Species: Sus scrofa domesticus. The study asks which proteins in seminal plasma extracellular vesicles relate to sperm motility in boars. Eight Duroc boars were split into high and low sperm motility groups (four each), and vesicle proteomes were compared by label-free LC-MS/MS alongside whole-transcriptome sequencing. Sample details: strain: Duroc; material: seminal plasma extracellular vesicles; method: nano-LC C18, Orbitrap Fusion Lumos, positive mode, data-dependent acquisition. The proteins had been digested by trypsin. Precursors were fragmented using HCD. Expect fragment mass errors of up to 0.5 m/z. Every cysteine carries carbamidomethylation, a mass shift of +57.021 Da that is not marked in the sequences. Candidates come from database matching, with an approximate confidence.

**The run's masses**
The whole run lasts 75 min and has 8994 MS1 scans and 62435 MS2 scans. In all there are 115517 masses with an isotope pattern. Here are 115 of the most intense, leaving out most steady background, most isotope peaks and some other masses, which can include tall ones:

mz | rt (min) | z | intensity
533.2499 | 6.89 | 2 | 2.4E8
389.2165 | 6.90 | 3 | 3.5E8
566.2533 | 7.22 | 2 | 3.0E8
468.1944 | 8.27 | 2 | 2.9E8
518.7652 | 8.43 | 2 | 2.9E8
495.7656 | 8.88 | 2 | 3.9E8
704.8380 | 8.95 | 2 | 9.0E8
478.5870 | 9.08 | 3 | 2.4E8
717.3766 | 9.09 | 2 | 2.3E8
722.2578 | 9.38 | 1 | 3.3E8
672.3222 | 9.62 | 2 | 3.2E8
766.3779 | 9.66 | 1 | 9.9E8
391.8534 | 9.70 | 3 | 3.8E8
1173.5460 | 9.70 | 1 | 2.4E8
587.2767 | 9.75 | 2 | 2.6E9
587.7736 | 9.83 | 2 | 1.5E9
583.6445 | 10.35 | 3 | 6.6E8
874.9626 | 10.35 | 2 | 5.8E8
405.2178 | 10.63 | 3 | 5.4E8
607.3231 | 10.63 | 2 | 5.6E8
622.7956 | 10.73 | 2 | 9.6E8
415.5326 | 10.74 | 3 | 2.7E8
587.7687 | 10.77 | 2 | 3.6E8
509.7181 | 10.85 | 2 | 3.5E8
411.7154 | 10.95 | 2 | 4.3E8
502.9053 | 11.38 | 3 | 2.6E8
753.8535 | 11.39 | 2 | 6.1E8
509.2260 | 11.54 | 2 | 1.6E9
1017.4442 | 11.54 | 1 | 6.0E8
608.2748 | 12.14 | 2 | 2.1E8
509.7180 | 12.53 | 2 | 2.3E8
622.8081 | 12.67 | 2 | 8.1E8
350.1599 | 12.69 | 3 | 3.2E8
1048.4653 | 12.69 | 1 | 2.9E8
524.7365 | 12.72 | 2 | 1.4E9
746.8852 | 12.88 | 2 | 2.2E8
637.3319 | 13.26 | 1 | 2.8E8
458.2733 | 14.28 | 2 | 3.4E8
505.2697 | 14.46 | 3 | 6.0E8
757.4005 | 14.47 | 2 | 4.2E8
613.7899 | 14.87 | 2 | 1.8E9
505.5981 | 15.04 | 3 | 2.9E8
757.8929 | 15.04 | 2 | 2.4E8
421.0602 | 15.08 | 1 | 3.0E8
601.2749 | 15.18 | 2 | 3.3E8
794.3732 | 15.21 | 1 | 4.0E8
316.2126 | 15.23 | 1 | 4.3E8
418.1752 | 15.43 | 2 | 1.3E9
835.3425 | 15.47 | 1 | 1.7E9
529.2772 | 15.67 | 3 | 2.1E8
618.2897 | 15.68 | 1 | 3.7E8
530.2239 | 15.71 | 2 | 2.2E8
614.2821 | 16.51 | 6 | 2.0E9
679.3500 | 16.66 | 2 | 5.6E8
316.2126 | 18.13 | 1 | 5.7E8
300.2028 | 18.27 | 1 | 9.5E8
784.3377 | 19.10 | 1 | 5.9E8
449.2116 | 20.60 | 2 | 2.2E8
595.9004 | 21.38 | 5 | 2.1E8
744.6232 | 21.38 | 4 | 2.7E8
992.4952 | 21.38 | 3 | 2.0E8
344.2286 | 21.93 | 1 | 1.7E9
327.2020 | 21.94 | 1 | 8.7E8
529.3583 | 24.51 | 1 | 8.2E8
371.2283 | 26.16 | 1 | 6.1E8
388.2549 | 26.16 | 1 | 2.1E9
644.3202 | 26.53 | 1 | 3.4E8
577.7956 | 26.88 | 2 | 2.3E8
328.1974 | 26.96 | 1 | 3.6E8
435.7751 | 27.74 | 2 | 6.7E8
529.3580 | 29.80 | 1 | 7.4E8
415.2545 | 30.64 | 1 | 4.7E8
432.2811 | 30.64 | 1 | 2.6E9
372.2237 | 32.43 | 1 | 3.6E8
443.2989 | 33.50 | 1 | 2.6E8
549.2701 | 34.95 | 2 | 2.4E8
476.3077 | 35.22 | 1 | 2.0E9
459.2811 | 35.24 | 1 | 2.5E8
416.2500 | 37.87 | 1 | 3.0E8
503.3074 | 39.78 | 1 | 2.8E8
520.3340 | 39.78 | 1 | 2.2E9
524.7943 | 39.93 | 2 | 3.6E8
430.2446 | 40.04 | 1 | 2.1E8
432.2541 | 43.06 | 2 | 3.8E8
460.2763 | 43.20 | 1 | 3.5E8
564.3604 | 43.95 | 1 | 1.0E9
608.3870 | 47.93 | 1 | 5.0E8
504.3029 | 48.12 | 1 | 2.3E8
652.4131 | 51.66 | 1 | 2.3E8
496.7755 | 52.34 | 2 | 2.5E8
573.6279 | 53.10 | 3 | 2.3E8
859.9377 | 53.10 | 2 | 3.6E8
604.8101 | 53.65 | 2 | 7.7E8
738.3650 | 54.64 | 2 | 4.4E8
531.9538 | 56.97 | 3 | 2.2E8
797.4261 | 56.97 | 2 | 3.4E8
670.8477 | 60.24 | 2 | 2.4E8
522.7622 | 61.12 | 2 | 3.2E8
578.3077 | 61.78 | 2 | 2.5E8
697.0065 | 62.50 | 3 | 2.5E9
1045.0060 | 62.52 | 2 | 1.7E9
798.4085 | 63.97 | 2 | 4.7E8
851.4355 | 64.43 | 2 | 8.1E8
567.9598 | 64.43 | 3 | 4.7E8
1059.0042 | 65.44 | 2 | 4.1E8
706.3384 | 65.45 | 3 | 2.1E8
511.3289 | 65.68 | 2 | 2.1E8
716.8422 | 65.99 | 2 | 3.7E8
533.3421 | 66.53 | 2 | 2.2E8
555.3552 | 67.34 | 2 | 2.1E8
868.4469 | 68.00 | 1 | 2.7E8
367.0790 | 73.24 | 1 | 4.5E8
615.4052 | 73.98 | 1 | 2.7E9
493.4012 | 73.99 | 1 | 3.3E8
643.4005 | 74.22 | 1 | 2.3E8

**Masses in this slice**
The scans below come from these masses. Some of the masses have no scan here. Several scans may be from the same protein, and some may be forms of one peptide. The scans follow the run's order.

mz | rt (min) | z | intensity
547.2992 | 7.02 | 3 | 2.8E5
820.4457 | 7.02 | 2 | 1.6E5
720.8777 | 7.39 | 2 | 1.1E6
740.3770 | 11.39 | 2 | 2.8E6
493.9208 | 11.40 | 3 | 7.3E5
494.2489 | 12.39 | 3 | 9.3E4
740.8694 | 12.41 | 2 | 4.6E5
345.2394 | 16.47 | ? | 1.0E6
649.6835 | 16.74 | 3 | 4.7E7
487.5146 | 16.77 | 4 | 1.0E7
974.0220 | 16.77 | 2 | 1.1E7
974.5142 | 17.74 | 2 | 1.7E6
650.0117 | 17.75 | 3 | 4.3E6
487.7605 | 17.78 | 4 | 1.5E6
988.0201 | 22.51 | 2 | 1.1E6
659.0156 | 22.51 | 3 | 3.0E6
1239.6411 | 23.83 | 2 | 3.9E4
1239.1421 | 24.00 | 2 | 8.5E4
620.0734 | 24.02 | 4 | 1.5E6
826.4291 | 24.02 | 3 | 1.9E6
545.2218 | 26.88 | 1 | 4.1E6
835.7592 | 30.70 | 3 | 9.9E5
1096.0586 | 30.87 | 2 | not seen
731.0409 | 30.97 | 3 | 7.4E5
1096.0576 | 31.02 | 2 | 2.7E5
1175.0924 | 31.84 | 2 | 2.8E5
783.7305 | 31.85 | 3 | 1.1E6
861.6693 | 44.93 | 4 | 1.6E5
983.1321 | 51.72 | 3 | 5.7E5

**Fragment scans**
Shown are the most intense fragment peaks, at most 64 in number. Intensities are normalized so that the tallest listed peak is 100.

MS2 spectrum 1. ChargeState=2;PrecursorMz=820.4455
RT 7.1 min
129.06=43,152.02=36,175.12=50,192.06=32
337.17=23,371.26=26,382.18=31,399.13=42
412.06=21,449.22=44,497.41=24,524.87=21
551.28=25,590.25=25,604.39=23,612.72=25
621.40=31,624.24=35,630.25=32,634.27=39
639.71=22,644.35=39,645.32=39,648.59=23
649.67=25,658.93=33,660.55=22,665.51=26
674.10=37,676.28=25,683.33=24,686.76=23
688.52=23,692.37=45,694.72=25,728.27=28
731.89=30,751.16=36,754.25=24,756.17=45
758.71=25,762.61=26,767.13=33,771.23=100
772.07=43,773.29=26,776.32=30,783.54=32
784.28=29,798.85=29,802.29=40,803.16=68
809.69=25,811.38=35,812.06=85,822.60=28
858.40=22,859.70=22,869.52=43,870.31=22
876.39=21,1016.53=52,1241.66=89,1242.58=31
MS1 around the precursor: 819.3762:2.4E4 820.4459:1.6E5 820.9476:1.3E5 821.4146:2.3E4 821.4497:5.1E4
Peak labels:
m/z 449.22: y4
m/z 674.10: y6
m/z 771.23: y7
m/z 858.40: y8
m/z 1016.53: y10
m/z 1241.66: y12
m/z 621.40: y12²⁺
m/z 399.13: b4
m/z 624.24: b6
m/z 869.52: b9
m/z 129.06: y1-H2O
m/z 754.25: y7-NH3
m/z 382.18: b4-NH3
m/z 371.26: a4
m/z 683.33: a7
m/z 811.38: prec-H2O²⁺
m/z 772.07: y7 isotope
m/z 1242.58: y12 isotope
Plausible peptides:
1) KAAQPKSASPPQSQSK (0.99)

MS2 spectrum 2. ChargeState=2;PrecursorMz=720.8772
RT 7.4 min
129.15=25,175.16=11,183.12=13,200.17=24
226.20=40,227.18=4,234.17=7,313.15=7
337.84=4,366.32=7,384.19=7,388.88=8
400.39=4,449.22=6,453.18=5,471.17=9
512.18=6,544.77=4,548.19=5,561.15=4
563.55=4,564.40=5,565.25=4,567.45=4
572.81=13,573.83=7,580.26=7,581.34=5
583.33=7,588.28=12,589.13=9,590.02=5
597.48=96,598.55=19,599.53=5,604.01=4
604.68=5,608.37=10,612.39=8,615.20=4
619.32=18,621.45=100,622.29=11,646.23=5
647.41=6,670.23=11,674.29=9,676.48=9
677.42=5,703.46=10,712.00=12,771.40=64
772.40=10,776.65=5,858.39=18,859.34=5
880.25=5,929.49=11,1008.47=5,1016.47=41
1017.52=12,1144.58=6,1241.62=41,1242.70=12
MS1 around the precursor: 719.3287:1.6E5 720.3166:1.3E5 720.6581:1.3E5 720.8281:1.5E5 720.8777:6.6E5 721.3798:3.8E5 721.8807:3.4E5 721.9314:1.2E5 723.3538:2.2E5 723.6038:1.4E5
Compared with scan 1, this peptide measures about 199.14 Da lighter. Shared peaks include scan 1's y4, y6, y7, y8, y10, y12 and y12²⁺. Shifted by that mass: scan 1's b4 to 200.17 (b2 here), b9 to 670.23 (b7 here).
Peak labels:
m/z 234.17: y2
m/z 449.22: y4
m/z 674.29: y6
m/z 771.40: y7
m/z 858.39: y8
m/z 929.49: y9
m/z 1016.47: y10
m/z 1144.58: y11
m/z 572.81: y11²⁺
m/z 1241.62: y12
m/z 621.45: y12²⁺
m/z 200.17: b2
m/z 512.18: b5
m/z 583.33: b6
m/z 670.23: b7
m/z 384.19: b8²⁺
m/z 129.15: y1-H2O
m/z 612.39: y12-H2O²⁺
m/z 676.48: y13-H2O²⁺
m/z 183.12: b2-NH3
m/z 712.00: prec-H2O²⁺
m/z 772.40: y7 isotope
m/z 859.34: y8 isotope
m/z 1017.52: y10 isotope
m/z 1242.70: y12 isotope
Plausible peptides:
1) AQPKSASPPQSQSK (0.99)

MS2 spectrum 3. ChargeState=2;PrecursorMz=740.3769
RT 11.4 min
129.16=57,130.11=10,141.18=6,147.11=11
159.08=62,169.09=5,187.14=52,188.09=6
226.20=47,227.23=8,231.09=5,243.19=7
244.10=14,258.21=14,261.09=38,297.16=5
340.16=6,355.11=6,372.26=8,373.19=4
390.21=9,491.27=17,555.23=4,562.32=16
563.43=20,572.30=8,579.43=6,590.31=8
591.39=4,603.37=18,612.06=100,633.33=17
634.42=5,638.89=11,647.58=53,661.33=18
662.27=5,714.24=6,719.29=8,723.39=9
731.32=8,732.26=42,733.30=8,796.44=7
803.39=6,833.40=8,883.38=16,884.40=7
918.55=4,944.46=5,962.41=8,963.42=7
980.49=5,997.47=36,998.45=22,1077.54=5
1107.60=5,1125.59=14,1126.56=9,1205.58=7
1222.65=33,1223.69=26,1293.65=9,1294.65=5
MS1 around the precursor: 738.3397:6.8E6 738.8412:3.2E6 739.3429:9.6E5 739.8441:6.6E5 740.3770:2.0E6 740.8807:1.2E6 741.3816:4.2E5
Peak labels:
m/z 147.11: y1
m/z 261.09: y2
m/z 390.21: y3
m/z 491.27: y4
m/z 562.32: y5
m/z 633.33: y6
m/z 796.44: y7
m/z 883.38: y8
m/z 997.47: y9
m/z 1125.59: y10
m/z 563.43: y10²⁺
m/z 1222.65: y11
m/z 612.06: y11²⁺
m/z 1293.65: y12
m/z 647.58: y12²⁺
m/z 187.14: b2
m/z 258.21: b3
m/z 355.11: b4
m/z 918.55: b9
m/z 129.16: y1-H2O
m/z 243.19: y2-H2O
m/z 244.10: y2-NH3
m/z 372.26: y3-H2O
m/z 980.49: y9-NH3
m/z 1107.60: y10-H2O
m/z 1205.58: y11-NH3
m/z 169.09: b2-H2O
m/z 579.43: b6-H2O
m/z 159.08: a2
m/z 731.32: prec-H2O²⁺
m/z 732.26: prec-NH3²⁺
m/z 634.42: y6 isotope
m/z 884.40: y8 isotope
m/z 998.45: y9 isotope
m/z 1126.56: y10 isotope
m/z 1223.69: y11 isotope
m/z 1294.65: y12 isotope
Plausible peptides:
1) SVAPKNSYAATENK (0.99)

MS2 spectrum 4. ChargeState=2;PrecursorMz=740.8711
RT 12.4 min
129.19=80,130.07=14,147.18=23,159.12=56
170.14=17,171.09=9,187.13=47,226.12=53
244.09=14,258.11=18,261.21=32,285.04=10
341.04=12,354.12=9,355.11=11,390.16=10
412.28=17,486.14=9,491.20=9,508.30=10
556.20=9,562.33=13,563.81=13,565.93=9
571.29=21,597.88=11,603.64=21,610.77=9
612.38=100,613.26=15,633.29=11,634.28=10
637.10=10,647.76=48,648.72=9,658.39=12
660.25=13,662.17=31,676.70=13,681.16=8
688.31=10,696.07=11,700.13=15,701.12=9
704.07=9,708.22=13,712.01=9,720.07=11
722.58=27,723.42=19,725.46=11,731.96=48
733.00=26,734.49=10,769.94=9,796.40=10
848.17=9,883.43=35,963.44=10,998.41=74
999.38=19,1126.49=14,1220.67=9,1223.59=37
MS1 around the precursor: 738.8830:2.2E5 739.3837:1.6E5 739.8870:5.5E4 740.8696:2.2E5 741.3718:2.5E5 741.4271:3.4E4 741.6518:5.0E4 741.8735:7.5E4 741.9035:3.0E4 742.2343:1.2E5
Compared with scan 3, the neutral mass is about 0.99 Da heavier. Recurring here: that scan's y4, y5, y6, y7, y8, y10²⁺, y11²⁺ and y12²⁺.
Peak labels:
m/z 147.18: y1
m/z 261.21: y2
m/z 390.16: y3
m/z 491.20: y4
m/z 562.33: y5
m/z 633.29: y6
m/z 796.40: y7
m/z 883.43: y8
m/z 998.41: y9
m/z 1126.49: y10
m/z 563.81: y10²⁺
m/z 1223.59: y11
m/z 612.38: y11²⁺
m/z 647.76: y12²⁺
m/z 187.13: b2
m/z 258.11: b3
m/z 355.11: b4
m/z 1220.67: b12
m/z 129.19: y1-H2O
m/z 244.09: y2-NH3
m/z 159.12: a2
m/z 731.96: prec-H2O²⁺
m/z 999.38: y9 isotope
Plausible peptides:
1) SVAPKN(+0.98)SYAATENK (0.99)

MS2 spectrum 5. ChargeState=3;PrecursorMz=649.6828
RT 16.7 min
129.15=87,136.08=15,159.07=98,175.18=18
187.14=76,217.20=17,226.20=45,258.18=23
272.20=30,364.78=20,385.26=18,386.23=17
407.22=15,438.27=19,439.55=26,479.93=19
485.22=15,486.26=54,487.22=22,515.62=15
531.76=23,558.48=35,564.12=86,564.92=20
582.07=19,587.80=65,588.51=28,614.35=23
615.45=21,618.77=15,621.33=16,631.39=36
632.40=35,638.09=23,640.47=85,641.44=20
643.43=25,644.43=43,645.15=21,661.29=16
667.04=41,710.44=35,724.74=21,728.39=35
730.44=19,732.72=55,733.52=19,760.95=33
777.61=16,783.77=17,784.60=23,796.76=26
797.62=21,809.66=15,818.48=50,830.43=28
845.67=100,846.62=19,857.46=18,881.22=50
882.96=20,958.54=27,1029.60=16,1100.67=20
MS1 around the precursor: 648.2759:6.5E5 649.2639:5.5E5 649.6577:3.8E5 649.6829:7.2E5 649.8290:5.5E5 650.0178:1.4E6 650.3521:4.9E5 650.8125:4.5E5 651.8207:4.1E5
Against scan 3, the neutral mass is about 467.29 Da heavier. The peaks in common include scan 3's b2 and b3. Moved by the same mass: that scan's y1 to 614.35 (y5 here), y2 to 728.39 (y6 here), y3 to 857.46 (y7 here), y4 to 958.54 (y8 here), y5 to 1029.60 (y9 here).
Peak labels:
m/z 175.18: y1
m/z 272.20: y2
m/z 385.26: y3
m/z 486.26: y4
m/z 614.35: y5
m/z 728.39: y6
m/z 364.78: y6²⁺
m/z 857.46: y7
m/z 958.54: y8
m/z 479.93: y8²⁺
m/z 1029.60: y9
m/z 1100.67: y10
m/z 732.72: y13²⁺
m/z 531.76: y14³⁺
m/z 845.67: y15²⁺
m/z 564.12: y15³⁺
m/z 881.22: y16²⁺
m/z 587.80: y16³⁺
m/z 187.14: b2
m/z 258.18: b3
m/z 830.43: b8-NH3
m/z 159.07: a2
m/z 667.04: y12-H2O²⁺ or b13²⁺
m/z 136.08: immonium Y
m/z 487.22: y4 isotope
Plausible peptides:
1) SVAPKNSYAATENKTLPR (0.99)

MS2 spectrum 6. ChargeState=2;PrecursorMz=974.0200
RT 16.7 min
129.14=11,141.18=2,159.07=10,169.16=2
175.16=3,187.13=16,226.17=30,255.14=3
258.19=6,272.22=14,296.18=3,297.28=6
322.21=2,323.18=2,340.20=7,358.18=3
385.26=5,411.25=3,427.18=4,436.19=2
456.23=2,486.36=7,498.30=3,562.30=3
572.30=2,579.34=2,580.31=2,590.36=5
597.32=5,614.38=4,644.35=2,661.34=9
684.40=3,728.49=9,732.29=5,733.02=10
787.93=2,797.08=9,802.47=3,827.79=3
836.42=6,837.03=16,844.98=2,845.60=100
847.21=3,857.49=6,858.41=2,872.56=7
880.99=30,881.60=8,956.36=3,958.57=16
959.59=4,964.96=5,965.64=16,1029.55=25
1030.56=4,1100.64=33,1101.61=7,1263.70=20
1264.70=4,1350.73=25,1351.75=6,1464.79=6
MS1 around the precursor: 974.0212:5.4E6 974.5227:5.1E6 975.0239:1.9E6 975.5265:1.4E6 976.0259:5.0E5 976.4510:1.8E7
The same neutral mass as scan 5, at another charge and at about the same time. The peaks in common include scan 5's y6, y7, y8, y9, y10, y13²⁺, y15²⁺ and y16²⁺.
Peak labels:
m/z 175.16: y1
m/z 272.22: y2
m/z 385.26: y3
m/z 486.36: y4
m/z 614.38: y5
m/z 728.49: y6
m/z 857.49: y7
m/z 958.57: y8
m/z 1029.55: y9
m/z 1100.64: y10
m/z 1263.70: y11
m/z 1350.73: y12
m/z 1464.79: y13
m/z 733.02: y13²⁺
m/z 797.08: y14²⁺
m/z 845.60: y15²⁺
m/z 880.99: y16²⁺
m/z 187.13: b2
m/z 258.19: b3
m/z 597.32: b6
m/z 684.40: b7
m/z 255.14: y2-NH3
m/z 169.16: b2-H2O
m/z 579.34: b6-H2O
m/z 580.31: b6-NH3
m/z 159.07: a2
m/z 858.41: y7 isotope
m/z 959.59: y8 isotope
m/z 1030.56: y9 isotope
m/z 1101.61: y10 isotope
m/z 1264.70: y11 isotope
m/z 1351.75: y12 isotope
Plausible peptides:
1) SVAPKNSYAATENKTLPR (0.99)

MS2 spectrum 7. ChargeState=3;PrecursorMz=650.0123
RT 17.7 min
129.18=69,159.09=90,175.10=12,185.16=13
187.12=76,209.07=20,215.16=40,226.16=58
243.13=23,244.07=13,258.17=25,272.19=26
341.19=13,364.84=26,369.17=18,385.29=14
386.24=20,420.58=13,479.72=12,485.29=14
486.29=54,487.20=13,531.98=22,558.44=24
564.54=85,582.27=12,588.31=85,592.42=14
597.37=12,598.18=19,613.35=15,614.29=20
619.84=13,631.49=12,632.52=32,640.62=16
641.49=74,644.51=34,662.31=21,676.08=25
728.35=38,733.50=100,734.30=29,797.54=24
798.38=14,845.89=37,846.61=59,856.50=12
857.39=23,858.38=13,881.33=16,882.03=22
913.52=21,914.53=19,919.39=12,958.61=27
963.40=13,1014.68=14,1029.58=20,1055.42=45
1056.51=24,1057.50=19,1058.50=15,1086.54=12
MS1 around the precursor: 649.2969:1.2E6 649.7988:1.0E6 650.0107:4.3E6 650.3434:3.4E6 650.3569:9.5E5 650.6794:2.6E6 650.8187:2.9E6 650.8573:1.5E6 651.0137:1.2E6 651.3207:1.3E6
Compared with scan 5, this peptide measures about 0.99 Da heavier. Recurring here: scan 5's y6, y6²⁺, y7, y8, y9, y15²⁺, y15³⁺ and y16²⁺.
Peak labels:
m/z 175.10: y1
m/z 272.19: y2
m/z 385.29: y3
m/z 486.29: y4
m/z 614.29: y5
m/z 728.35: y6
m/z 364.84: y6²⁺
m/z 857.39: y7
m/z 958.61: y8
m/z 1029.58: y9
m/z 632.52: y11²⁺
m/z 676.08: y12²⁺
m/z 733.50: y13²⁺
m/z 797.54: y14²⁺
m/z 845.89: y15²⁺
m/z 564.54: y15³⁺
m/z 881.33: y16²⁺
m/z 588.31: y16³⁺
m/z 187.12: b2
m/z 258.17: b3
m/z 919.39: b9
m/z 597.37: y5-NH3
m/z 159.09: a2
m/z 487.20: y4 isotope
m/z 858.38: y7 isotope
Plausible peptides:
1) SVAPKN(+0.98)SYAATENKTLPR (0.95)

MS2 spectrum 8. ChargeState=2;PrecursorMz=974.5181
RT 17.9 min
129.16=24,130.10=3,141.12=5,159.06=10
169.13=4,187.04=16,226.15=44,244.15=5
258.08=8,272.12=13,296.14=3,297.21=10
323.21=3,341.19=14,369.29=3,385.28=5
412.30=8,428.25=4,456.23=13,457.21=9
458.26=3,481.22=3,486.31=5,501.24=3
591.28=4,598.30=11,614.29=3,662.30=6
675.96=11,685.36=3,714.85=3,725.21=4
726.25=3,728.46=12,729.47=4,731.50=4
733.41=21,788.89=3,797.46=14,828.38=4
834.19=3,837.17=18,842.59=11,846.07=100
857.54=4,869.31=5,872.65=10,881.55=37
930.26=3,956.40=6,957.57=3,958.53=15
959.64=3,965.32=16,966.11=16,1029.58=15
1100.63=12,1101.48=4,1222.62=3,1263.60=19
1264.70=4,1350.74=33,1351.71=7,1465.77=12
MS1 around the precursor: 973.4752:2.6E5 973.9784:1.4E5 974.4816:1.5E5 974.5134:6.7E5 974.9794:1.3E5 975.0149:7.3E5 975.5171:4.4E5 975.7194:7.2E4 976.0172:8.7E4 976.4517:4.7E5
Same neutral mass as scan 7, in a different charge state and at about the same time. Recurring here: scan 7's y7, y8, y9, y12²⁺, y13²⁺, y14²⁺, y15²⁺ and y16²⁺.
Peak labels:
m/z 272.12: y2
m/z 385.28: y3
m/z 486.31: y4
m/z 614.29: y5
m/z 728.46: y6
m/z 857.54: y7
m/z 958.53: y8
m/z 1029.58: y9
m/z 1100.63: y10
m/z 1263.60: y11
m/z 1350.74: y12
m/z 675.96: y12²⁺
m/z 1465.77: y13
m/z 733.41: y13²⁺
m/z 797.46: y14²⁺
m/z 846.07: y15²⁺
m/z 881.55: y16²⁺
m/z 187.04: b2
m/z 258.08: b3
m/z 598.30: b6
m/z 685.36: b7
m/z 837.17: y15-H2O²⁺
m/z 872.65: y16-H2O²⁺
m/z 169.13: b2-H2O
m/z 159.06: a2
m/z 965.32: prec-H2O²⁺
m/z 729.47: y6 isotope
m/z 959.64: y8 isotope
m/z 1101.48: y10 isotope
m/z 1264.70: y11 isotope
m/z 1351.71: y12 isotope
Plausible peptides:
1) SVAPKN(+0.98)SYAATENKTLPR (0.99)

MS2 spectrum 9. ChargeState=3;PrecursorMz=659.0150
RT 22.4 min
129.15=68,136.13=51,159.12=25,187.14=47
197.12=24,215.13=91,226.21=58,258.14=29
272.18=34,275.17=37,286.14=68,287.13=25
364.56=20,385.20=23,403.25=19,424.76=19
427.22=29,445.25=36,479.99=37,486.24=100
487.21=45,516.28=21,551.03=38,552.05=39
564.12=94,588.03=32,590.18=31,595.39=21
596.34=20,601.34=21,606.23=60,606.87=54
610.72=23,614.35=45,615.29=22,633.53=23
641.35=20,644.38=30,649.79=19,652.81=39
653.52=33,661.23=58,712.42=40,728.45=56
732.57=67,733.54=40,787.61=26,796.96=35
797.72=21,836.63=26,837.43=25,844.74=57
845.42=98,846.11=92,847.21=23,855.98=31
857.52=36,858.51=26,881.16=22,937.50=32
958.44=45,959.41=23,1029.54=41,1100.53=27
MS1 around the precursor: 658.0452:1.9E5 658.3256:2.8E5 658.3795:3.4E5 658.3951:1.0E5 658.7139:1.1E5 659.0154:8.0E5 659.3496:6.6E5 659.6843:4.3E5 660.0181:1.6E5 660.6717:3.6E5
Against scan 5, this peptide measures about 28.00 Da heavier. The peaks in common include that scan's y5, y6, y7, y8, y9, y15²⁺, y15³⁺ and y16²⁺. Moved by the same mass: scan 5's b2 to 215.13, b3 to 286.14.
Peak labels:
m/z 272.18: y2
m/z 385.20: y3
m/z 486.24: y4
m/z 614.35: y5
m/z 728.45: y6
m/z 857.52: y7
m/z 958.44: y8
m/z 1029.54: y9
m/z 551.03: y10²⁺
m/z 796.96: y14²⁺
m/z 845.42: y15²⁺
m/z 564.12: y15³⁺
m/z 881.16: y16²⁺
m/z 215.13: b2
m/z 286.14: b3
m/z 712.42: b7
m/z 601.34: b17³⁺
m/z 836.63: y15-H2O²⁺
m/z 197.12: b2-H2O
m/z 187.14: a2
m/z 258.14: a3
m/z 1100.53: y10 or b11-H2O
m/z 136.13: immonium Y
m/z 615.29: y5 isotope
m/z 959.41: y8 isotope
Plausible peptides:
1) (+27.99)-SVAPKNSYAATENKTLPR (0.75)
2) S(+27.99)VAPKNSYAATENKTLPR (0.10)
The doubt is over which residue is modified.

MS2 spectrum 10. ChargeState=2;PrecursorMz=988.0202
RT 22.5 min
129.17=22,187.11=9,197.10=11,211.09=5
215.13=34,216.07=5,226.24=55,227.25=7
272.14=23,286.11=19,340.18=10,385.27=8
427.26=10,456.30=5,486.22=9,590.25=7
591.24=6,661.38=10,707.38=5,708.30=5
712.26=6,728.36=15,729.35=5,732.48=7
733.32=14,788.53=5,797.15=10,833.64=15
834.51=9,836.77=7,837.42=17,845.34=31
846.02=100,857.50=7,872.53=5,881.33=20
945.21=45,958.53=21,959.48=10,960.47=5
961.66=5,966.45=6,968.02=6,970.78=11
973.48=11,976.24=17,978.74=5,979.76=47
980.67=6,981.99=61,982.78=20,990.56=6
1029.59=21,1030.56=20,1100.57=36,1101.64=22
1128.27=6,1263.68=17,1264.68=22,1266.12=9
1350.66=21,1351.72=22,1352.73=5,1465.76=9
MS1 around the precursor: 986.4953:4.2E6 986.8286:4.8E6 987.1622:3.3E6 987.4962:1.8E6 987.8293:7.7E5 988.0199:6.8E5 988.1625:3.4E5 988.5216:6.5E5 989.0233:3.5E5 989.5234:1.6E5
Against scan 5, this peptide measures about 28.00 Da heavier. Shared peaks include scan 5's y3, y4, y6, y7, y8, y9, y10 and y15²⁺. Moved by the same mass: scan 5's b2 to 215.13, b3 to 286.11.
Peak labels:
m/z 272.14: y2
m/z 385.27: y3
m/z 486.22: y4
m/z 728.36: y6
m/z 857.50: y7
m/z 958.53: y8
m/z 1029.59: y9
m/z 1100.57: y10
m/z 1263.68: y11
m/z 1350.66: y12
m/z 733.32: y13²⁺
m/z 797.15: y14²⁺
m/z 845.34: y15²⁺
m/z 215.13: b2
m/z 286.11: b3
m/z 712.26: b7
m/z 197.10: b2-H2O
m/z 187.11: a2
m/z 729.35: y6 isotope
m/z 959.48: y8 isotope
m/z 1101.64: y10 isotope
m/z 1351.72: y12 isotope
Plausible peptides:
1) (+27.99)-SVAPKNSYAATENKTLPR (0.60)
2) S(+27.99)VAPKNSYAATENKTLPR (0.20)
The doubt is over which residue is modified.

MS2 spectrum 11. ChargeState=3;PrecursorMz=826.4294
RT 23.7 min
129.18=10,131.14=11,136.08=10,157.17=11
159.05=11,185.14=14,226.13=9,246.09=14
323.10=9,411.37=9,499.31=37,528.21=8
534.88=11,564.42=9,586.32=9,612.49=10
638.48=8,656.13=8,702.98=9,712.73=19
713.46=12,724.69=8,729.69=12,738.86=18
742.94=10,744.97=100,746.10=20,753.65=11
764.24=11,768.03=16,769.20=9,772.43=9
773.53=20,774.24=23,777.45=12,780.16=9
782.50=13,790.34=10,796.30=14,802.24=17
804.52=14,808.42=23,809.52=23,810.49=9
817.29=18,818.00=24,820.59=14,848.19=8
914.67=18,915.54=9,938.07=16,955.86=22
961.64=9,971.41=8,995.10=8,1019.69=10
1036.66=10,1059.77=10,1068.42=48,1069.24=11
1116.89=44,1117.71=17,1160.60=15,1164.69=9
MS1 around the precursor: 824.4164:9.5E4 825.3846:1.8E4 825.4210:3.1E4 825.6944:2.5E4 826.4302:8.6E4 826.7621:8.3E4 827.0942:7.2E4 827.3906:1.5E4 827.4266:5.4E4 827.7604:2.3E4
Peak labels:
m/z 499.31: y4
m/z 612.49: y5
m/z 713.46: y6
m/z 914.67: y8
m/z 1164.69: y10
m/z 804.52: y14²⁺
m/z 848.19: y15²⁺
m/z 955.86: y17²⁺
m/z 1019.69: y18²⁺
m/z 1068.42: y19²⁺
m/z 1116.89: y20²⁺
m/z 744.97: y20³⁺
m/z 1160.60: y21²⁺
m/z 159.05: b2
m/z 246.09: b3
m/z 782.50: b15²⁺
m/z 129.18: y1-H2O
m/z 809.52: y7-H2O
m/z 131.14: a2
m/z 820.59: prec-H2O³⁺
m/z 136.08: immonium Y
m/z 810.49: y7-H2O isotope
m/z 915.54: y8 isotope
Plausible peptides:
1) SASPPQSQSKLSDSYSNTLPVRK (0.99)

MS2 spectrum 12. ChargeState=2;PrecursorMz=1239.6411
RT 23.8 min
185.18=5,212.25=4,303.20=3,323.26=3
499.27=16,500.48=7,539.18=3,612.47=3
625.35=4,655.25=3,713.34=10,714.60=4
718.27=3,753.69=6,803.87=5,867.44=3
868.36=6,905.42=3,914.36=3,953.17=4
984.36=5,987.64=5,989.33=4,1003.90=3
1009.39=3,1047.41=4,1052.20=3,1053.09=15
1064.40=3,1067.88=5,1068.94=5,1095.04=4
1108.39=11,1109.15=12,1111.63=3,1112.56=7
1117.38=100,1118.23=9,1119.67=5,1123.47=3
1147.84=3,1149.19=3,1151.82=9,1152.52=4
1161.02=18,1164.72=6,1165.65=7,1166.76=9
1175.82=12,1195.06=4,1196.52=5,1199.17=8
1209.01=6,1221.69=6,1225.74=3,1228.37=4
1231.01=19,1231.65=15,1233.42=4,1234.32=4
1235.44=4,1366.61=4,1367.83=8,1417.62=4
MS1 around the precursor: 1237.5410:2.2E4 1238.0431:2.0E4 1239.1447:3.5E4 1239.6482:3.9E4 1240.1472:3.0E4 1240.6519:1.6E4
Peak labels:
m/z 303.20: y2
m/z 499.27: y4
m/z 612.47: y5
m/z 713.34: y6
m/z 914.36: y8
m/z 1164.72: y10
m/z 1366.61: y12
m/z 655.25: b7
m/z 1111.63: b11
m/z 1231.01: prec-NH3²⁺
Plausible peptides:
1) SASPPQSQSKLSDSYSNTLPVRK picked at isotope +1 (0.85)

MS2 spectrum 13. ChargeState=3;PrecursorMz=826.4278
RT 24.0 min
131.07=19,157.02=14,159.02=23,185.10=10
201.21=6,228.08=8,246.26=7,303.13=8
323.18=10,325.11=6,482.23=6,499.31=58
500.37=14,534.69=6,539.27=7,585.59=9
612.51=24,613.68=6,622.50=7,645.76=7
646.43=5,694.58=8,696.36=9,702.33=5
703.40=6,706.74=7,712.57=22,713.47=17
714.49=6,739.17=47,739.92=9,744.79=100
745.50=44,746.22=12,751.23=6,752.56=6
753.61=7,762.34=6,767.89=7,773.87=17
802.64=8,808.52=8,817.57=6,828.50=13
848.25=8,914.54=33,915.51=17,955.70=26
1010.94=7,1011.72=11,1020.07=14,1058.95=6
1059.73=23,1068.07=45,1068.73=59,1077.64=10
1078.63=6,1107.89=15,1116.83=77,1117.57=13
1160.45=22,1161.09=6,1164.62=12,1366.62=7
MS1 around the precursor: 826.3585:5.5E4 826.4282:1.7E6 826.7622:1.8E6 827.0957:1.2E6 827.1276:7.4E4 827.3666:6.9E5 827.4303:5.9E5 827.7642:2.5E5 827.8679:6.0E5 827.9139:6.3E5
The same precursor as scan 11 and at about the same time. Shared peaks include that scan's y8, y10, y15²⁺, y17²⁺, y19²⁺, y20²⁺, y20³⁺ and y21²⁺.
Peak labels:
m/z 303.13: y2
m/z 499.31: y4
m/z 612.51: y5
m/z 713.47: y6
m/z 914.54: y8
m/z 1077.64: y9
m/z 539.27: y9²⁺
m/z 1164.62: y10
m/z 1366.62: y12
m/z 848.25: y15²⁺
m/z 955.70: y17²⁺
m/z 1068.07: y19²⁺
m/z 712.57: y19³⁺
m/z 1116.83: y20²⁺
m/z 744.79: y20³⁺
m/z 1160.45: y21²⁺
m/z 159.02: b2
m/z 246.26: b3
m/z 482.23: y4-NH3
m/z 696.36: y6-NH3
m/z 228.08: b3-H2O
m/z 325.11: b4-H2O
m/z 131.07: a2
m/z 500.37: y4 isotope
m/z 613.68: y5 isotope
m/z 714.49: y6 isotope
m/z 915.51: y8 isotope
m/z 1078.63: y9 isotope
Plausible peptides:
1) SASPPQSQSKLSDSYSNTLPVRK (0.99)

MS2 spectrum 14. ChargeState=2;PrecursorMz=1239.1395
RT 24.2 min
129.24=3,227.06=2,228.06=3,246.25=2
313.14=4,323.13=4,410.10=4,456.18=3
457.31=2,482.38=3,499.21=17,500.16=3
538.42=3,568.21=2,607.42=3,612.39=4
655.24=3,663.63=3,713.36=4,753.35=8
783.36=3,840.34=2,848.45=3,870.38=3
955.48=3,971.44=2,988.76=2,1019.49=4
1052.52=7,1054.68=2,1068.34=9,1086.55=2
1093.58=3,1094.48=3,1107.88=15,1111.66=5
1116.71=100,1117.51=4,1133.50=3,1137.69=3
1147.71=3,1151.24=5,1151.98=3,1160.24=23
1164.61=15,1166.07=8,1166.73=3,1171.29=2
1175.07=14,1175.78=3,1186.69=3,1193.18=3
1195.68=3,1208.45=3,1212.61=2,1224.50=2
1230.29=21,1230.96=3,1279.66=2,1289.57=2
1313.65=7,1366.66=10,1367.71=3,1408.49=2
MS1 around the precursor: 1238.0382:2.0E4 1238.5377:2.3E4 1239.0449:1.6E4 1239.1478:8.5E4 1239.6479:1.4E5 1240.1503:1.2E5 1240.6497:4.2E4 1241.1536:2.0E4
Same neutral mass as scan 11, in a different charge state and at about the same time. The peaks in common include scan 11's y5, y6, y10, y17²⁺, y18²⁺, y19²⁺, y20²⁺ and y21²⁺.
Peak labels:
m/z 499.21: y4
m/z 612.39: y5
m/z 713.36: y6
m/z 1164.61: y10
m/z 1279.66: y11
m/z 1366.66: y12
m/z 955.48: y17²⁺
m/z 1019.49: y18²⁺
m/z 1068.34: y19²⁺
m/z 1116.71: y20²⁺
m/z 1160.24: y21²⁺
m/z 1195.68: y22²⁺
m/z 568.21: b6
m/z 655.24: b7
m/z 783.36: b8
m/z 870.38: b9
m/z 1111.66: b11
m/z 1313.65: b13
m/z 1166.07: b22²⁺
m/z 482.38: y4-NH3
m/z 228.06: b3-H2O
m/z 1093.58: b11-H2O
m/z 1094.48: b11-NH3
m/z 1230.29: prec-H2O²⁺
m/z 500.16: y4 isotope
m/z 1367.71: y12 isotope
Plausible peptides:
1) SASPPQSQSKLSDSYSNTLPVRK (0.99)

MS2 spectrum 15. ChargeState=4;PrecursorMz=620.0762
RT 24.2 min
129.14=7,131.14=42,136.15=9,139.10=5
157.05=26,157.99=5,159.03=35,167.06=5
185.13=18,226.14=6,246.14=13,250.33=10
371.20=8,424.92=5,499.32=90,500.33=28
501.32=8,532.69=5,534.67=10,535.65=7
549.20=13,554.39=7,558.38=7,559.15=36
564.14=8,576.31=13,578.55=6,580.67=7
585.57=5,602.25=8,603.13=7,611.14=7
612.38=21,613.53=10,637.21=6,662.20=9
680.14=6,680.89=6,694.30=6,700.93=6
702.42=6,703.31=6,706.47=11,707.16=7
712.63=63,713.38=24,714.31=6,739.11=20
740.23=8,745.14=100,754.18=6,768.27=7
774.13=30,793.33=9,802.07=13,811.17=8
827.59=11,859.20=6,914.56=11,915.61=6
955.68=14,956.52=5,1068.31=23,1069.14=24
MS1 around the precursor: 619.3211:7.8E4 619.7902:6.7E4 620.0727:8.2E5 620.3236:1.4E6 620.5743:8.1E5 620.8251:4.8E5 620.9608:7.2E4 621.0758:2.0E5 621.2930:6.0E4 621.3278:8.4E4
The same neutral mass as scan 11, at another charge and at about the same time. Recurring here: scan 11's b3, y4, y5, y6, y8, y17²⁺, y19²⁺ and y20³⁺.
Peak labels:
m/z 499.32: y4
m/z 250.33: y4²⁺
m/z 612.38: y5
m/z 713.38: y6
m/z 827.59: y7
m/z 914.56: y8
m/z 955.68: y17²⁺
m/z 1068.31: y19²⁺
m/z 712.63: y19³⁺
m/z 745.14: y20³⁺
m/z 159.03: b2
m/z 246.14: b3
m/z 700.93: b14²⁺
m/z 129.14: y1-H2O
m/z 131.14: a2
m/z 136.15: immonium Y
m/z 500.33: y4 isotope
m/z 613.53: y5 isotope
m/z 714.31: y6 isotope
m/z 915.61: y8 isotope
Plausible peptides:
1) SASPPQSQSKLSDSYSNTLPVRK (0.99)

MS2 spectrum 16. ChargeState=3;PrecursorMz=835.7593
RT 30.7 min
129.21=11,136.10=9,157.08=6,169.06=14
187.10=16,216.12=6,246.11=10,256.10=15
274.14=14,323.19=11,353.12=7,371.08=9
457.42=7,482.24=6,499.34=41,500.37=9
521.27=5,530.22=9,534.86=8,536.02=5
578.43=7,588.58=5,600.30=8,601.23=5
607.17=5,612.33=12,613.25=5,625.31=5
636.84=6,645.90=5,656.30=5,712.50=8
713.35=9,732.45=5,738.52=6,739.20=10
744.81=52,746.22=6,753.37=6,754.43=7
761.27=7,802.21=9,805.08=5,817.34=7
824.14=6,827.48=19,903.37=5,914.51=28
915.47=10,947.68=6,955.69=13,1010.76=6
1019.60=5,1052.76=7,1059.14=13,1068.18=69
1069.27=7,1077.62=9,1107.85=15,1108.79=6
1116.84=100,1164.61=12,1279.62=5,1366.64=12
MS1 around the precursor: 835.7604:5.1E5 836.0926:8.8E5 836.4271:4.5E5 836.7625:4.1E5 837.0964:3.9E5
Relative to scan 15, this peptide measures about 27.98 Da heavier. The peaks in common include that scan's y5, y6, y7, y8, y17²⁺, y19²⁺, y19³⁺ and y20³⁺. Moved by the same mass: scan 15's b2 to 187.10, b3 to 274.14.
Peak labels:
m/z 499.34: y4
m/z 612.33: y5
m/z 713.35: y6
m/z 827.48: y7
m/z 914.51: y8
m/z 1077.62: y9
m/z 1164.61: y10
m/z 1279.62: y11
m/z 1366.64: y12
m/z 955.69: y17²⁺
m/z 1019.60: y18²⁺
m/z 1068.18: y19²⁺
m/z 712.50: y19³⁺
m/z 1116.84: y20²⁺
m/z 744.81: y20³⁺
m/z 187.10: b2
m/z 274.14: b3
m/z 371.08: b4
m/z 947.68: b18²⁺
m/z 1052.76: b20²⁺
m/z 482.24: y4-NH3
m/z 1059.14: y19-H2O²⁺
m/z 169.06: b2-H2O
m/z 256.10: b3-H2O
m/z 353.12: b4-H2O
m/z 246.11: a3
m/z 136.10: immonium Y
m/z 500.37: y4 isotope
m/z 613.25: y5 isotope
m/z 915.47: y8 isotope
Plausible peptides:
1) (+27.99)-SASPPQSQSKLSDSYSNTLPVRK (0.85)

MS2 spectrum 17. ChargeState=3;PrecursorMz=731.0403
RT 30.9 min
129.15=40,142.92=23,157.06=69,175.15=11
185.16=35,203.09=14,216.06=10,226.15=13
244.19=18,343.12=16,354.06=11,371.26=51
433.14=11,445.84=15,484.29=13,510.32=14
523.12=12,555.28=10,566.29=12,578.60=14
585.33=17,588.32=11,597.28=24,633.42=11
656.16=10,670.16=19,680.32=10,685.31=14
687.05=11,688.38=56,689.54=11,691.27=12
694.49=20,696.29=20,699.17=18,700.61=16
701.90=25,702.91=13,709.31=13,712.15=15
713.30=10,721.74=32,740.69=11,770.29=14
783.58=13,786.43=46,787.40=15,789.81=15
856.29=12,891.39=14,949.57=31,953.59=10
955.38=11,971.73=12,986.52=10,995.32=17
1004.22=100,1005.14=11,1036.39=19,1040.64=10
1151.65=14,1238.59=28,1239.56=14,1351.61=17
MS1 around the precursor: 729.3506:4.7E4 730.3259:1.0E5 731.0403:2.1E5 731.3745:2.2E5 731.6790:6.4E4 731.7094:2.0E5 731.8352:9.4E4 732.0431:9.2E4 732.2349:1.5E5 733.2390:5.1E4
Peak labels:
m/z 175.15: y1
m/z 371.26: y3
m/z 484.29: y4
m/z 585.33: y5
m/z 699.17: y6
m/z 786.43: y7
m/z 949.57: y8
m/z 1036.39: y9
m/z 1151.65: y10
m/z 1238.59: y11
m/z 1351.61: y12
m/z 740.69: y13²⁺
m/z 523.12: y14³⁺
m/z 891.39: y16²⁺
m/z 955.38: y17²⁺
m/z 1004.22: y18²⁺
m/z 185.16: b2
m/z 712.15: b7
m/z 953.59: b9
m/z 1040.64: b10
m/z 578.60: b11²⁺
m/z 597.28: a6
m/z 157.06: a2 or y1-H2O
m/z 694.49: b13-H2O²⁺ or b7-H2O
m/z 787.40: y7 isotope
m/z 1239.56: y11 isotope
Plausible peptides:
1) SPPQSQSKLSDSYSNTLPVR (0.99)

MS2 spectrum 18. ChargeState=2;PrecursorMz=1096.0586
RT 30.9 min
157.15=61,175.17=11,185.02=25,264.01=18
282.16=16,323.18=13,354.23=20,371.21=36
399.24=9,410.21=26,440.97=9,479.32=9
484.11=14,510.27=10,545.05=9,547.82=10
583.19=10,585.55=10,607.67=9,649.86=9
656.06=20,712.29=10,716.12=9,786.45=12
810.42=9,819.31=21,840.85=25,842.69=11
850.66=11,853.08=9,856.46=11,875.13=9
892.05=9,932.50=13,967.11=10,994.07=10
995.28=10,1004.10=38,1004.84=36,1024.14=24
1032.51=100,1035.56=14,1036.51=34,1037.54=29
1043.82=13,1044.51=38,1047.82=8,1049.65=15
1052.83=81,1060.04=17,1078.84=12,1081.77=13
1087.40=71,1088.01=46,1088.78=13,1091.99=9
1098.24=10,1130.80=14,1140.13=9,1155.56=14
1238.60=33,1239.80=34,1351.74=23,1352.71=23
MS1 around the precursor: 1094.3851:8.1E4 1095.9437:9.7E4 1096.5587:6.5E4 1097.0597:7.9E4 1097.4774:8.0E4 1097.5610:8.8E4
Same neutral mass as scan 17, at another charge and at about the same time. The peaks in common include that scan's b7, y1, y3, y7, y9, y11, y12 and y18²⁺.
Peak labels:
m/z 175.17: y1
m/z 371.21: y3
m/z 786.45: y7
m/z 1036.51: y9
m/z 1238.60: y11
m/z 1351.74: y12
m/z 1004.10: y18²⁺
m/z 1052.83: y19²⁺
m/z 185.02: b2
m/z 282.16: b3
m/z 410.21: b4
m/z 712.29: b7
m/z 1155.56: b11
m/z 354.23: y3-NH3
m/z 932.50: y8-NH3
m/z 479.32: b5-H2O
m/z 157.15: a2
m/z 1087.40: prec-H2O²⁺
m/z 1088.01: prec-NH3²⁺
m/z 1352.71: y12 isotope
Plausible peptides:
1) SPPQSQSKLSDSYSNTLPVR (0.99)

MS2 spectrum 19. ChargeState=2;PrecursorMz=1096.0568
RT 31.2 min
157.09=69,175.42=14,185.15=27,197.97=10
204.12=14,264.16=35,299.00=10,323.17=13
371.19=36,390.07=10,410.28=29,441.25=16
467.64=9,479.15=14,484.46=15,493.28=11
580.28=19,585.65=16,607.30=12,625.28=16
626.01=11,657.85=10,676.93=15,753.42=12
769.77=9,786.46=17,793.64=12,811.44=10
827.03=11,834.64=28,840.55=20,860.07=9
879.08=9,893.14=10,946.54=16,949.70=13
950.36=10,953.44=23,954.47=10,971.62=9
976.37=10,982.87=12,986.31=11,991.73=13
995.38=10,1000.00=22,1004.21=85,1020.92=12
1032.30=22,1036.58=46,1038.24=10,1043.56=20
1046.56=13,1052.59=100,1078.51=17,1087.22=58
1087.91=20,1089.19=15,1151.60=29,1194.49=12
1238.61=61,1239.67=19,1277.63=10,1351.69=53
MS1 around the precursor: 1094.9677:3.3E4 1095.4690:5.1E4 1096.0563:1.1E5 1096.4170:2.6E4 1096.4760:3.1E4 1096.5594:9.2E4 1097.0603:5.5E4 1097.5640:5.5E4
The same neutral mass as scan 17, at another charge and at about the same time. Shared peaks include that scan's y3, y4, y7, y9, y10, y11, y12 and y18²⁺.
Peak labels:
m/z 371.19: y3
m/z 484.46: y4
m/z 786.46: y7
m/z 1036.58: y9
m/z 1151.60: y10
m/z 1238.61: y11
m/z 1351.69: y12
m/z 1004.21: y18²⁺
m/z 1052.59: y19²⁺
m/z 185.15: b2
m/z 410.28: b4
m/z 625.28: b6
m/z 840.55: b8
m/z 953.44: b9
m/z 264.16: b3-H2O
m/z 479.15: b5-H2O
m/z 607.30: b6-H2O
m/z 157.09: a2
m/z 1087.22: prec-H2O²⁺
m/z 954.47: b9 isotope
m/z 1239.67: y11 isotope
Plausible peptides:
1) SPPQSQSKLSDSYSNTLPVR (0.99)

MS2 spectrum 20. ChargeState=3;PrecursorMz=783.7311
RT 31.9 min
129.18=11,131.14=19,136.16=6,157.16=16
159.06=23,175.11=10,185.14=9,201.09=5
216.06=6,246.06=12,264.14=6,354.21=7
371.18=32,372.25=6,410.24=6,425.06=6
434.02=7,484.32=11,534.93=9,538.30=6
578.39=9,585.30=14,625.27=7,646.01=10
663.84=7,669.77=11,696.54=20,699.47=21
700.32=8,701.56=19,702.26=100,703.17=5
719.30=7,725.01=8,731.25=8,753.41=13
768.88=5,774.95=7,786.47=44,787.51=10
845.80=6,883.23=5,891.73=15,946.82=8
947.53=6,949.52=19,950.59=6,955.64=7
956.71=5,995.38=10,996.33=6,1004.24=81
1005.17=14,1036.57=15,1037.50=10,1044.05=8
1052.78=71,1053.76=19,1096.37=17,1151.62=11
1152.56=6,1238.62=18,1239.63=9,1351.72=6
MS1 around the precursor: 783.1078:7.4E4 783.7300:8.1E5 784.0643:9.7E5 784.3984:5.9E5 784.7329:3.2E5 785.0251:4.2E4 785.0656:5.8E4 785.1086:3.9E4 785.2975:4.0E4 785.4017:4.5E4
Relative to scan 13, this peptide measures about 128.09 Da lighter. Recurring here: that scan's b2 and b3. Moved by the same mass: that scan's y2 to 175.11 (y1 here), y4 to 371.18 (y3 here), y5 to 484.32 (y4 here), y6 to 585.30 (y5 here), y8 to 786.47 (y7 here).
Peak labels:
m/z 175.11: y1
m/z 371.18: y3
m/z 484.32: y4
m/z 585.30: y5
m/z 699.47: y6
m/z 786.47: y7
m/z 949.52: y8
m/z 1036.57: y9
m/z 1151.62: y10
m/z 1238.62: y11
m/z 1351.72: y12
m/z 891.73: y16²⁺
m/z 955.64: y17²⁺
m/z 1004.24: y18²⁺
m/z 669.77: y18³⁺
m/z 1052.78: y19²⁺
m/z 702.26: y19³⁺
m/z 1096.37: y20²⁺
m/z 159.06: b2
m/z 246.06: b3
m/z 157.16: y1-H2O
m/z 354.21: y3-NH3
m/z 774.95: y14-H2O²⁺
m/z 131.14: a2
m/z 136.16: immonium Y
m/z 372.25: y3 isotope
m/z 700.32: y6 isotope
m/z 787.51: y7 isotope
m/z 950.59: y8 isotope
m/z 1037.50: y9 isotope
m/z 1152.56: y10 isotope
m/z 1239.63: y11 isotope
Plausible peptides:
1) SASPPQSQSKLSDSYSNTLPVR (0.99)

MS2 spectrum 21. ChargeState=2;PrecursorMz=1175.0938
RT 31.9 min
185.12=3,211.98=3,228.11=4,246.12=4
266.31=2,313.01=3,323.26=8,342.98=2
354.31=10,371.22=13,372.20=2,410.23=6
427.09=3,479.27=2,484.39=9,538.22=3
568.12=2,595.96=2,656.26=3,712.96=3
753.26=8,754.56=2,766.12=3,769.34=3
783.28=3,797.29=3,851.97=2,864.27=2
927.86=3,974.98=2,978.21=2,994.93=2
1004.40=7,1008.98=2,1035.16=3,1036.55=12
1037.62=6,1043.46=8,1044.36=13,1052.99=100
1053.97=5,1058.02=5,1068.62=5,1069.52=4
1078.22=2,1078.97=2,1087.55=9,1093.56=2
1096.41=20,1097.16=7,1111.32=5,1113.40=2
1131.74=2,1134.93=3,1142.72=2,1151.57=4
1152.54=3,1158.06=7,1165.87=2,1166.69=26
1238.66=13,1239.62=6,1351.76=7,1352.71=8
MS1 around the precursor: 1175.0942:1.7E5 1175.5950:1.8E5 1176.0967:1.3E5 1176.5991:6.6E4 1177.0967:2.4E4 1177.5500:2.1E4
Same neutral mass as scan 20, in a different charge state and at about the same time. Recurring here: that scan's y3, y4, y9, y10, y11, y12, y19²⁺ and y20²⁺.
Peak labels:
m/z 371.22: y3
m/z 484.39: y4
m/z 1036.55: y9
m/z 1151.57: y10
m/z 1238.66: y11
m/z 1351.76: y12
m/z 1052.99: y19²⁺
m/z 1096.41: y20²⁺
m/z 1131.74: y21²⁺
m/z 246.12: b3
m/z 783.28: b8
m/z 354.31: y3-NH3
m/z 1043.46: y19-H2O²⁺
m/z 228.11: b3-H2O
m/z 1093.56: b11-H2O
m/z 372.20: y3 isotope
m/z 1037.62: y9 isotope
m/z 1152.54: y10 isotope
m/z 1239.62: y11 isotope
Plausible peptides:
1) SASPPQSQSKLSDSYSNTLPVR (0.99)

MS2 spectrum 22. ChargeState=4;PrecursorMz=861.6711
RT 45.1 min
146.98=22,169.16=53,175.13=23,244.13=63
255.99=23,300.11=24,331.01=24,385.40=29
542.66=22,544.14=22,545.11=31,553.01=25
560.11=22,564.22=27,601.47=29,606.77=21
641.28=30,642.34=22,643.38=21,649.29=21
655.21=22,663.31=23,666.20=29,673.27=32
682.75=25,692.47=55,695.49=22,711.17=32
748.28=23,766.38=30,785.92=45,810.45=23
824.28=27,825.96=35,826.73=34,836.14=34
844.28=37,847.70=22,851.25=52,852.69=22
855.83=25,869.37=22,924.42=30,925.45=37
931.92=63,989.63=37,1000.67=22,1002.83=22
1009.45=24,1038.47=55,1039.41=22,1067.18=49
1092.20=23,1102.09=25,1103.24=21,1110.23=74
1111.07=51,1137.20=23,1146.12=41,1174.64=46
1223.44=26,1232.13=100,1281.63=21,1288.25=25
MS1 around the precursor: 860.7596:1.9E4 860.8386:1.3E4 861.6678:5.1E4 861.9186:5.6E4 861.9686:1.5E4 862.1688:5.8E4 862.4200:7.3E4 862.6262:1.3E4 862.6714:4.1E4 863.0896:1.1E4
Peak labels: none
Plausible peptides: none found

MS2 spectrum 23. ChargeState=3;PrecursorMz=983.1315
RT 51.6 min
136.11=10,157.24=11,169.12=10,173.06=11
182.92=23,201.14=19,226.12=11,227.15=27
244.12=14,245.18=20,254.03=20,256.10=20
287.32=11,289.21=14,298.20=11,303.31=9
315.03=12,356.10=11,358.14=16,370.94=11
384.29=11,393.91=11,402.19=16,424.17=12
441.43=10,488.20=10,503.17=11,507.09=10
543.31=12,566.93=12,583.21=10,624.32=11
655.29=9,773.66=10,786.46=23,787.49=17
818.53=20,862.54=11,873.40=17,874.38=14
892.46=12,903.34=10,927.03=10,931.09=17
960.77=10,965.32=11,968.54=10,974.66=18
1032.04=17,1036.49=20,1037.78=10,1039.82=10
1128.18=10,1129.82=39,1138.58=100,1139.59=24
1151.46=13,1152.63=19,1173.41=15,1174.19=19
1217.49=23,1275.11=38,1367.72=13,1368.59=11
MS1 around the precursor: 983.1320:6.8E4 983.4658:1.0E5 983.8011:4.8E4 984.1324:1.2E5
Peak labels:
m/z 303.31: y2
m/z 503.17: y4
m/z 786.46: y6
m/z 393.91: y6²⁺
m/z 873.40: y7
m/z 1036.49: y8
m/z 1151.46: y9
m/z 1367.72: y11
m/z 862.54: y15²⁺
m/z 1173.41: y22²⁺
m/z 1217.49: y23²⁺
m/z 201.14: b2
m/z 1129.82: b23²⁺
m/z 655.29: b7-H2O
m/z 173.06: a2
m/z 244.12: a3
m/z 136.11: immonium Y
Plausible peptides:
1) LSAQDSAPVLNGASGPDSEDYSPWAERK (0.99)

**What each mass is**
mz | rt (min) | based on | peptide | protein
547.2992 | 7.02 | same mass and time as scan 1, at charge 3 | KAAQPKSASPPQSQSK | BAR/IMD domain-containing adapter protein 2 (A0A480HME1)
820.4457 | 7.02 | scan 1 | KAAQPKSASPPQSQSK | BAR/IMD domain-containing adapter protein 2 (A0A480HME1)
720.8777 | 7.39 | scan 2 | AQPKSASPPQSQSK | BAR/IMD domain-containing adapter protein 2 (A0A480HME1)
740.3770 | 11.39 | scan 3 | SVAPKNSYAATENK | BAR/IMD domain-containing adapter protein 2 (A0A480HME1)
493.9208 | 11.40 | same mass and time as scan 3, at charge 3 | SVAPKNSYAATENK | BAR/IMD domain-containing adapter protein 2 (A0A480HME1)
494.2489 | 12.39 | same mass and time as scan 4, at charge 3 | SVAPKN(+0.98)SYAATENK | BAR/IMD domain-containing adapter protein 2 (A0A480HME1)
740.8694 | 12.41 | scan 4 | SVAPKN(+0.98)SYAATENK | BAR/IMD domain-containing adapter protein 2 (A0A480HME1)
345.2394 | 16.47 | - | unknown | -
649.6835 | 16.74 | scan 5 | SVAPKNSYAATENKTLPR | BAR/IMD domain-containing adapter protein 2 (A0A480HME1)
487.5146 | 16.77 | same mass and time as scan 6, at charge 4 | SVAPKNSYAATENKTLPR | BAR/IMD domain-containing adapter protein 2 (A0A480HME1)
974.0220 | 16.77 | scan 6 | SVAPKNSYAATENKTLPR | BAR/IMD domain-containing adapter protein 2 (A0A480HME1)
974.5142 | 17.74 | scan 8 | SVAPKN(+0.98)SYAATENKTLPR | BAR/IMD domain-containing adapter protein 2 (A0A480HME1)
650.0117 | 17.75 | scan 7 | SVAPKN(+0.98)SYAATENKTLPR | BAR/IMD domain-containing adapter protein 2 (A0A480HME1)
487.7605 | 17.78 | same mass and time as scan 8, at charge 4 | SVAPKN(+0.98)SYAATENKTLPR | BAR/IMD domain-containing adapter protein 2 (A0A480HME1)
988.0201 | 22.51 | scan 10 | (+27.99)-SVAPKNSYAATENKTLPR (site uncertain) | BAR/IMD domain-containing adapter protein 2 (A0A480HME1)
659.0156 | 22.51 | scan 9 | (+27.99)-SVAPKNSYAATENKTLPR (site uncertain) | BAR/IMD domain-containing adapter protein 2 (A0A480HME1)
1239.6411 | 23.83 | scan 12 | SASPPQSQSKLSDSYSNTLPVRK picked at isotope +1 | BAR/IMD domain-containing adapter protein 2 (A0A480HME1)
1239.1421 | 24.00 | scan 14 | SASPPQSQSKLSDSYSNTLPVRK | BAR/IMD domain-containing adapter protein 2 (A0A480HME1)
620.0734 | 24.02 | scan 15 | SASPPQSQSKLSDSYSNTLPVRK | BAR/IMD domain-containing adapter protein 2 (A0A480HME1)
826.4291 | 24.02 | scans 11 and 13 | SASPPQSQSKLSDSYSNTLPVRK | BAR/IMD domain-containing adapter protein 2 (A0A480HME1)
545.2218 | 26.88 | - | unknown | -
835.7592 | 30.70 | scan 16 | (+27.99)-SASPPQSQSKLSDSYSNTLPVRK | BAR/IMD domain-containing adapter protein 2 (A0A480HME1)
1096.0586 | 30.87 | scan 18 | SPPQSQSKLSDSYSNTLPVR | BAR/IMD domain-containing adapter protein 2 (A0A480HME1)
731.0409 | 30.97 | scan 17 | SPPQSQSKLSDSYSNTLPVR | BAR/IMD domain-containing adapter protein 2 (A0A480HME1)
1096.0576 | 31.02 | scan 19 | SPPQSQSKLSDSYSNTLPVR | BAR/IMD domain-containing adapter protein 2 (A0A480HME1)
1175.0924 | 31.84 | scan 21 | SASPPQSQSKLSDSYSNTLPVR | BAR/IMD domain-containing adapter protein 2 (A0A480HME1)
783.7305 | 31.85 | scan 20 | SASPPQSQSKLSDSYSNTLPVR | BAR/IMD domain-containing adapter protein 2 (A0A480HME1)
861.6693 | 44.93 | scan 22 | unknown | -
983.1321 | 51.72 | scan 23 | LSAQDSAPVLNGASGPDSEDYSPWAERK | BAR/IMD domain-containing adapter protein 2 (A0A480HME1)

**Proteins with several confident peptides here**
- Scans 1, 2, 3, 4, 5, 6, 7, 8, 9, 10, 11, 12, 13, 14, 15, 16, 17, 18, 19, 20, 21 and 23: 8 peptides of BAR/IMD domain-containing adapter protein 2 (A0A480HME1). These scans cover residues 320-393 of its 564 residues.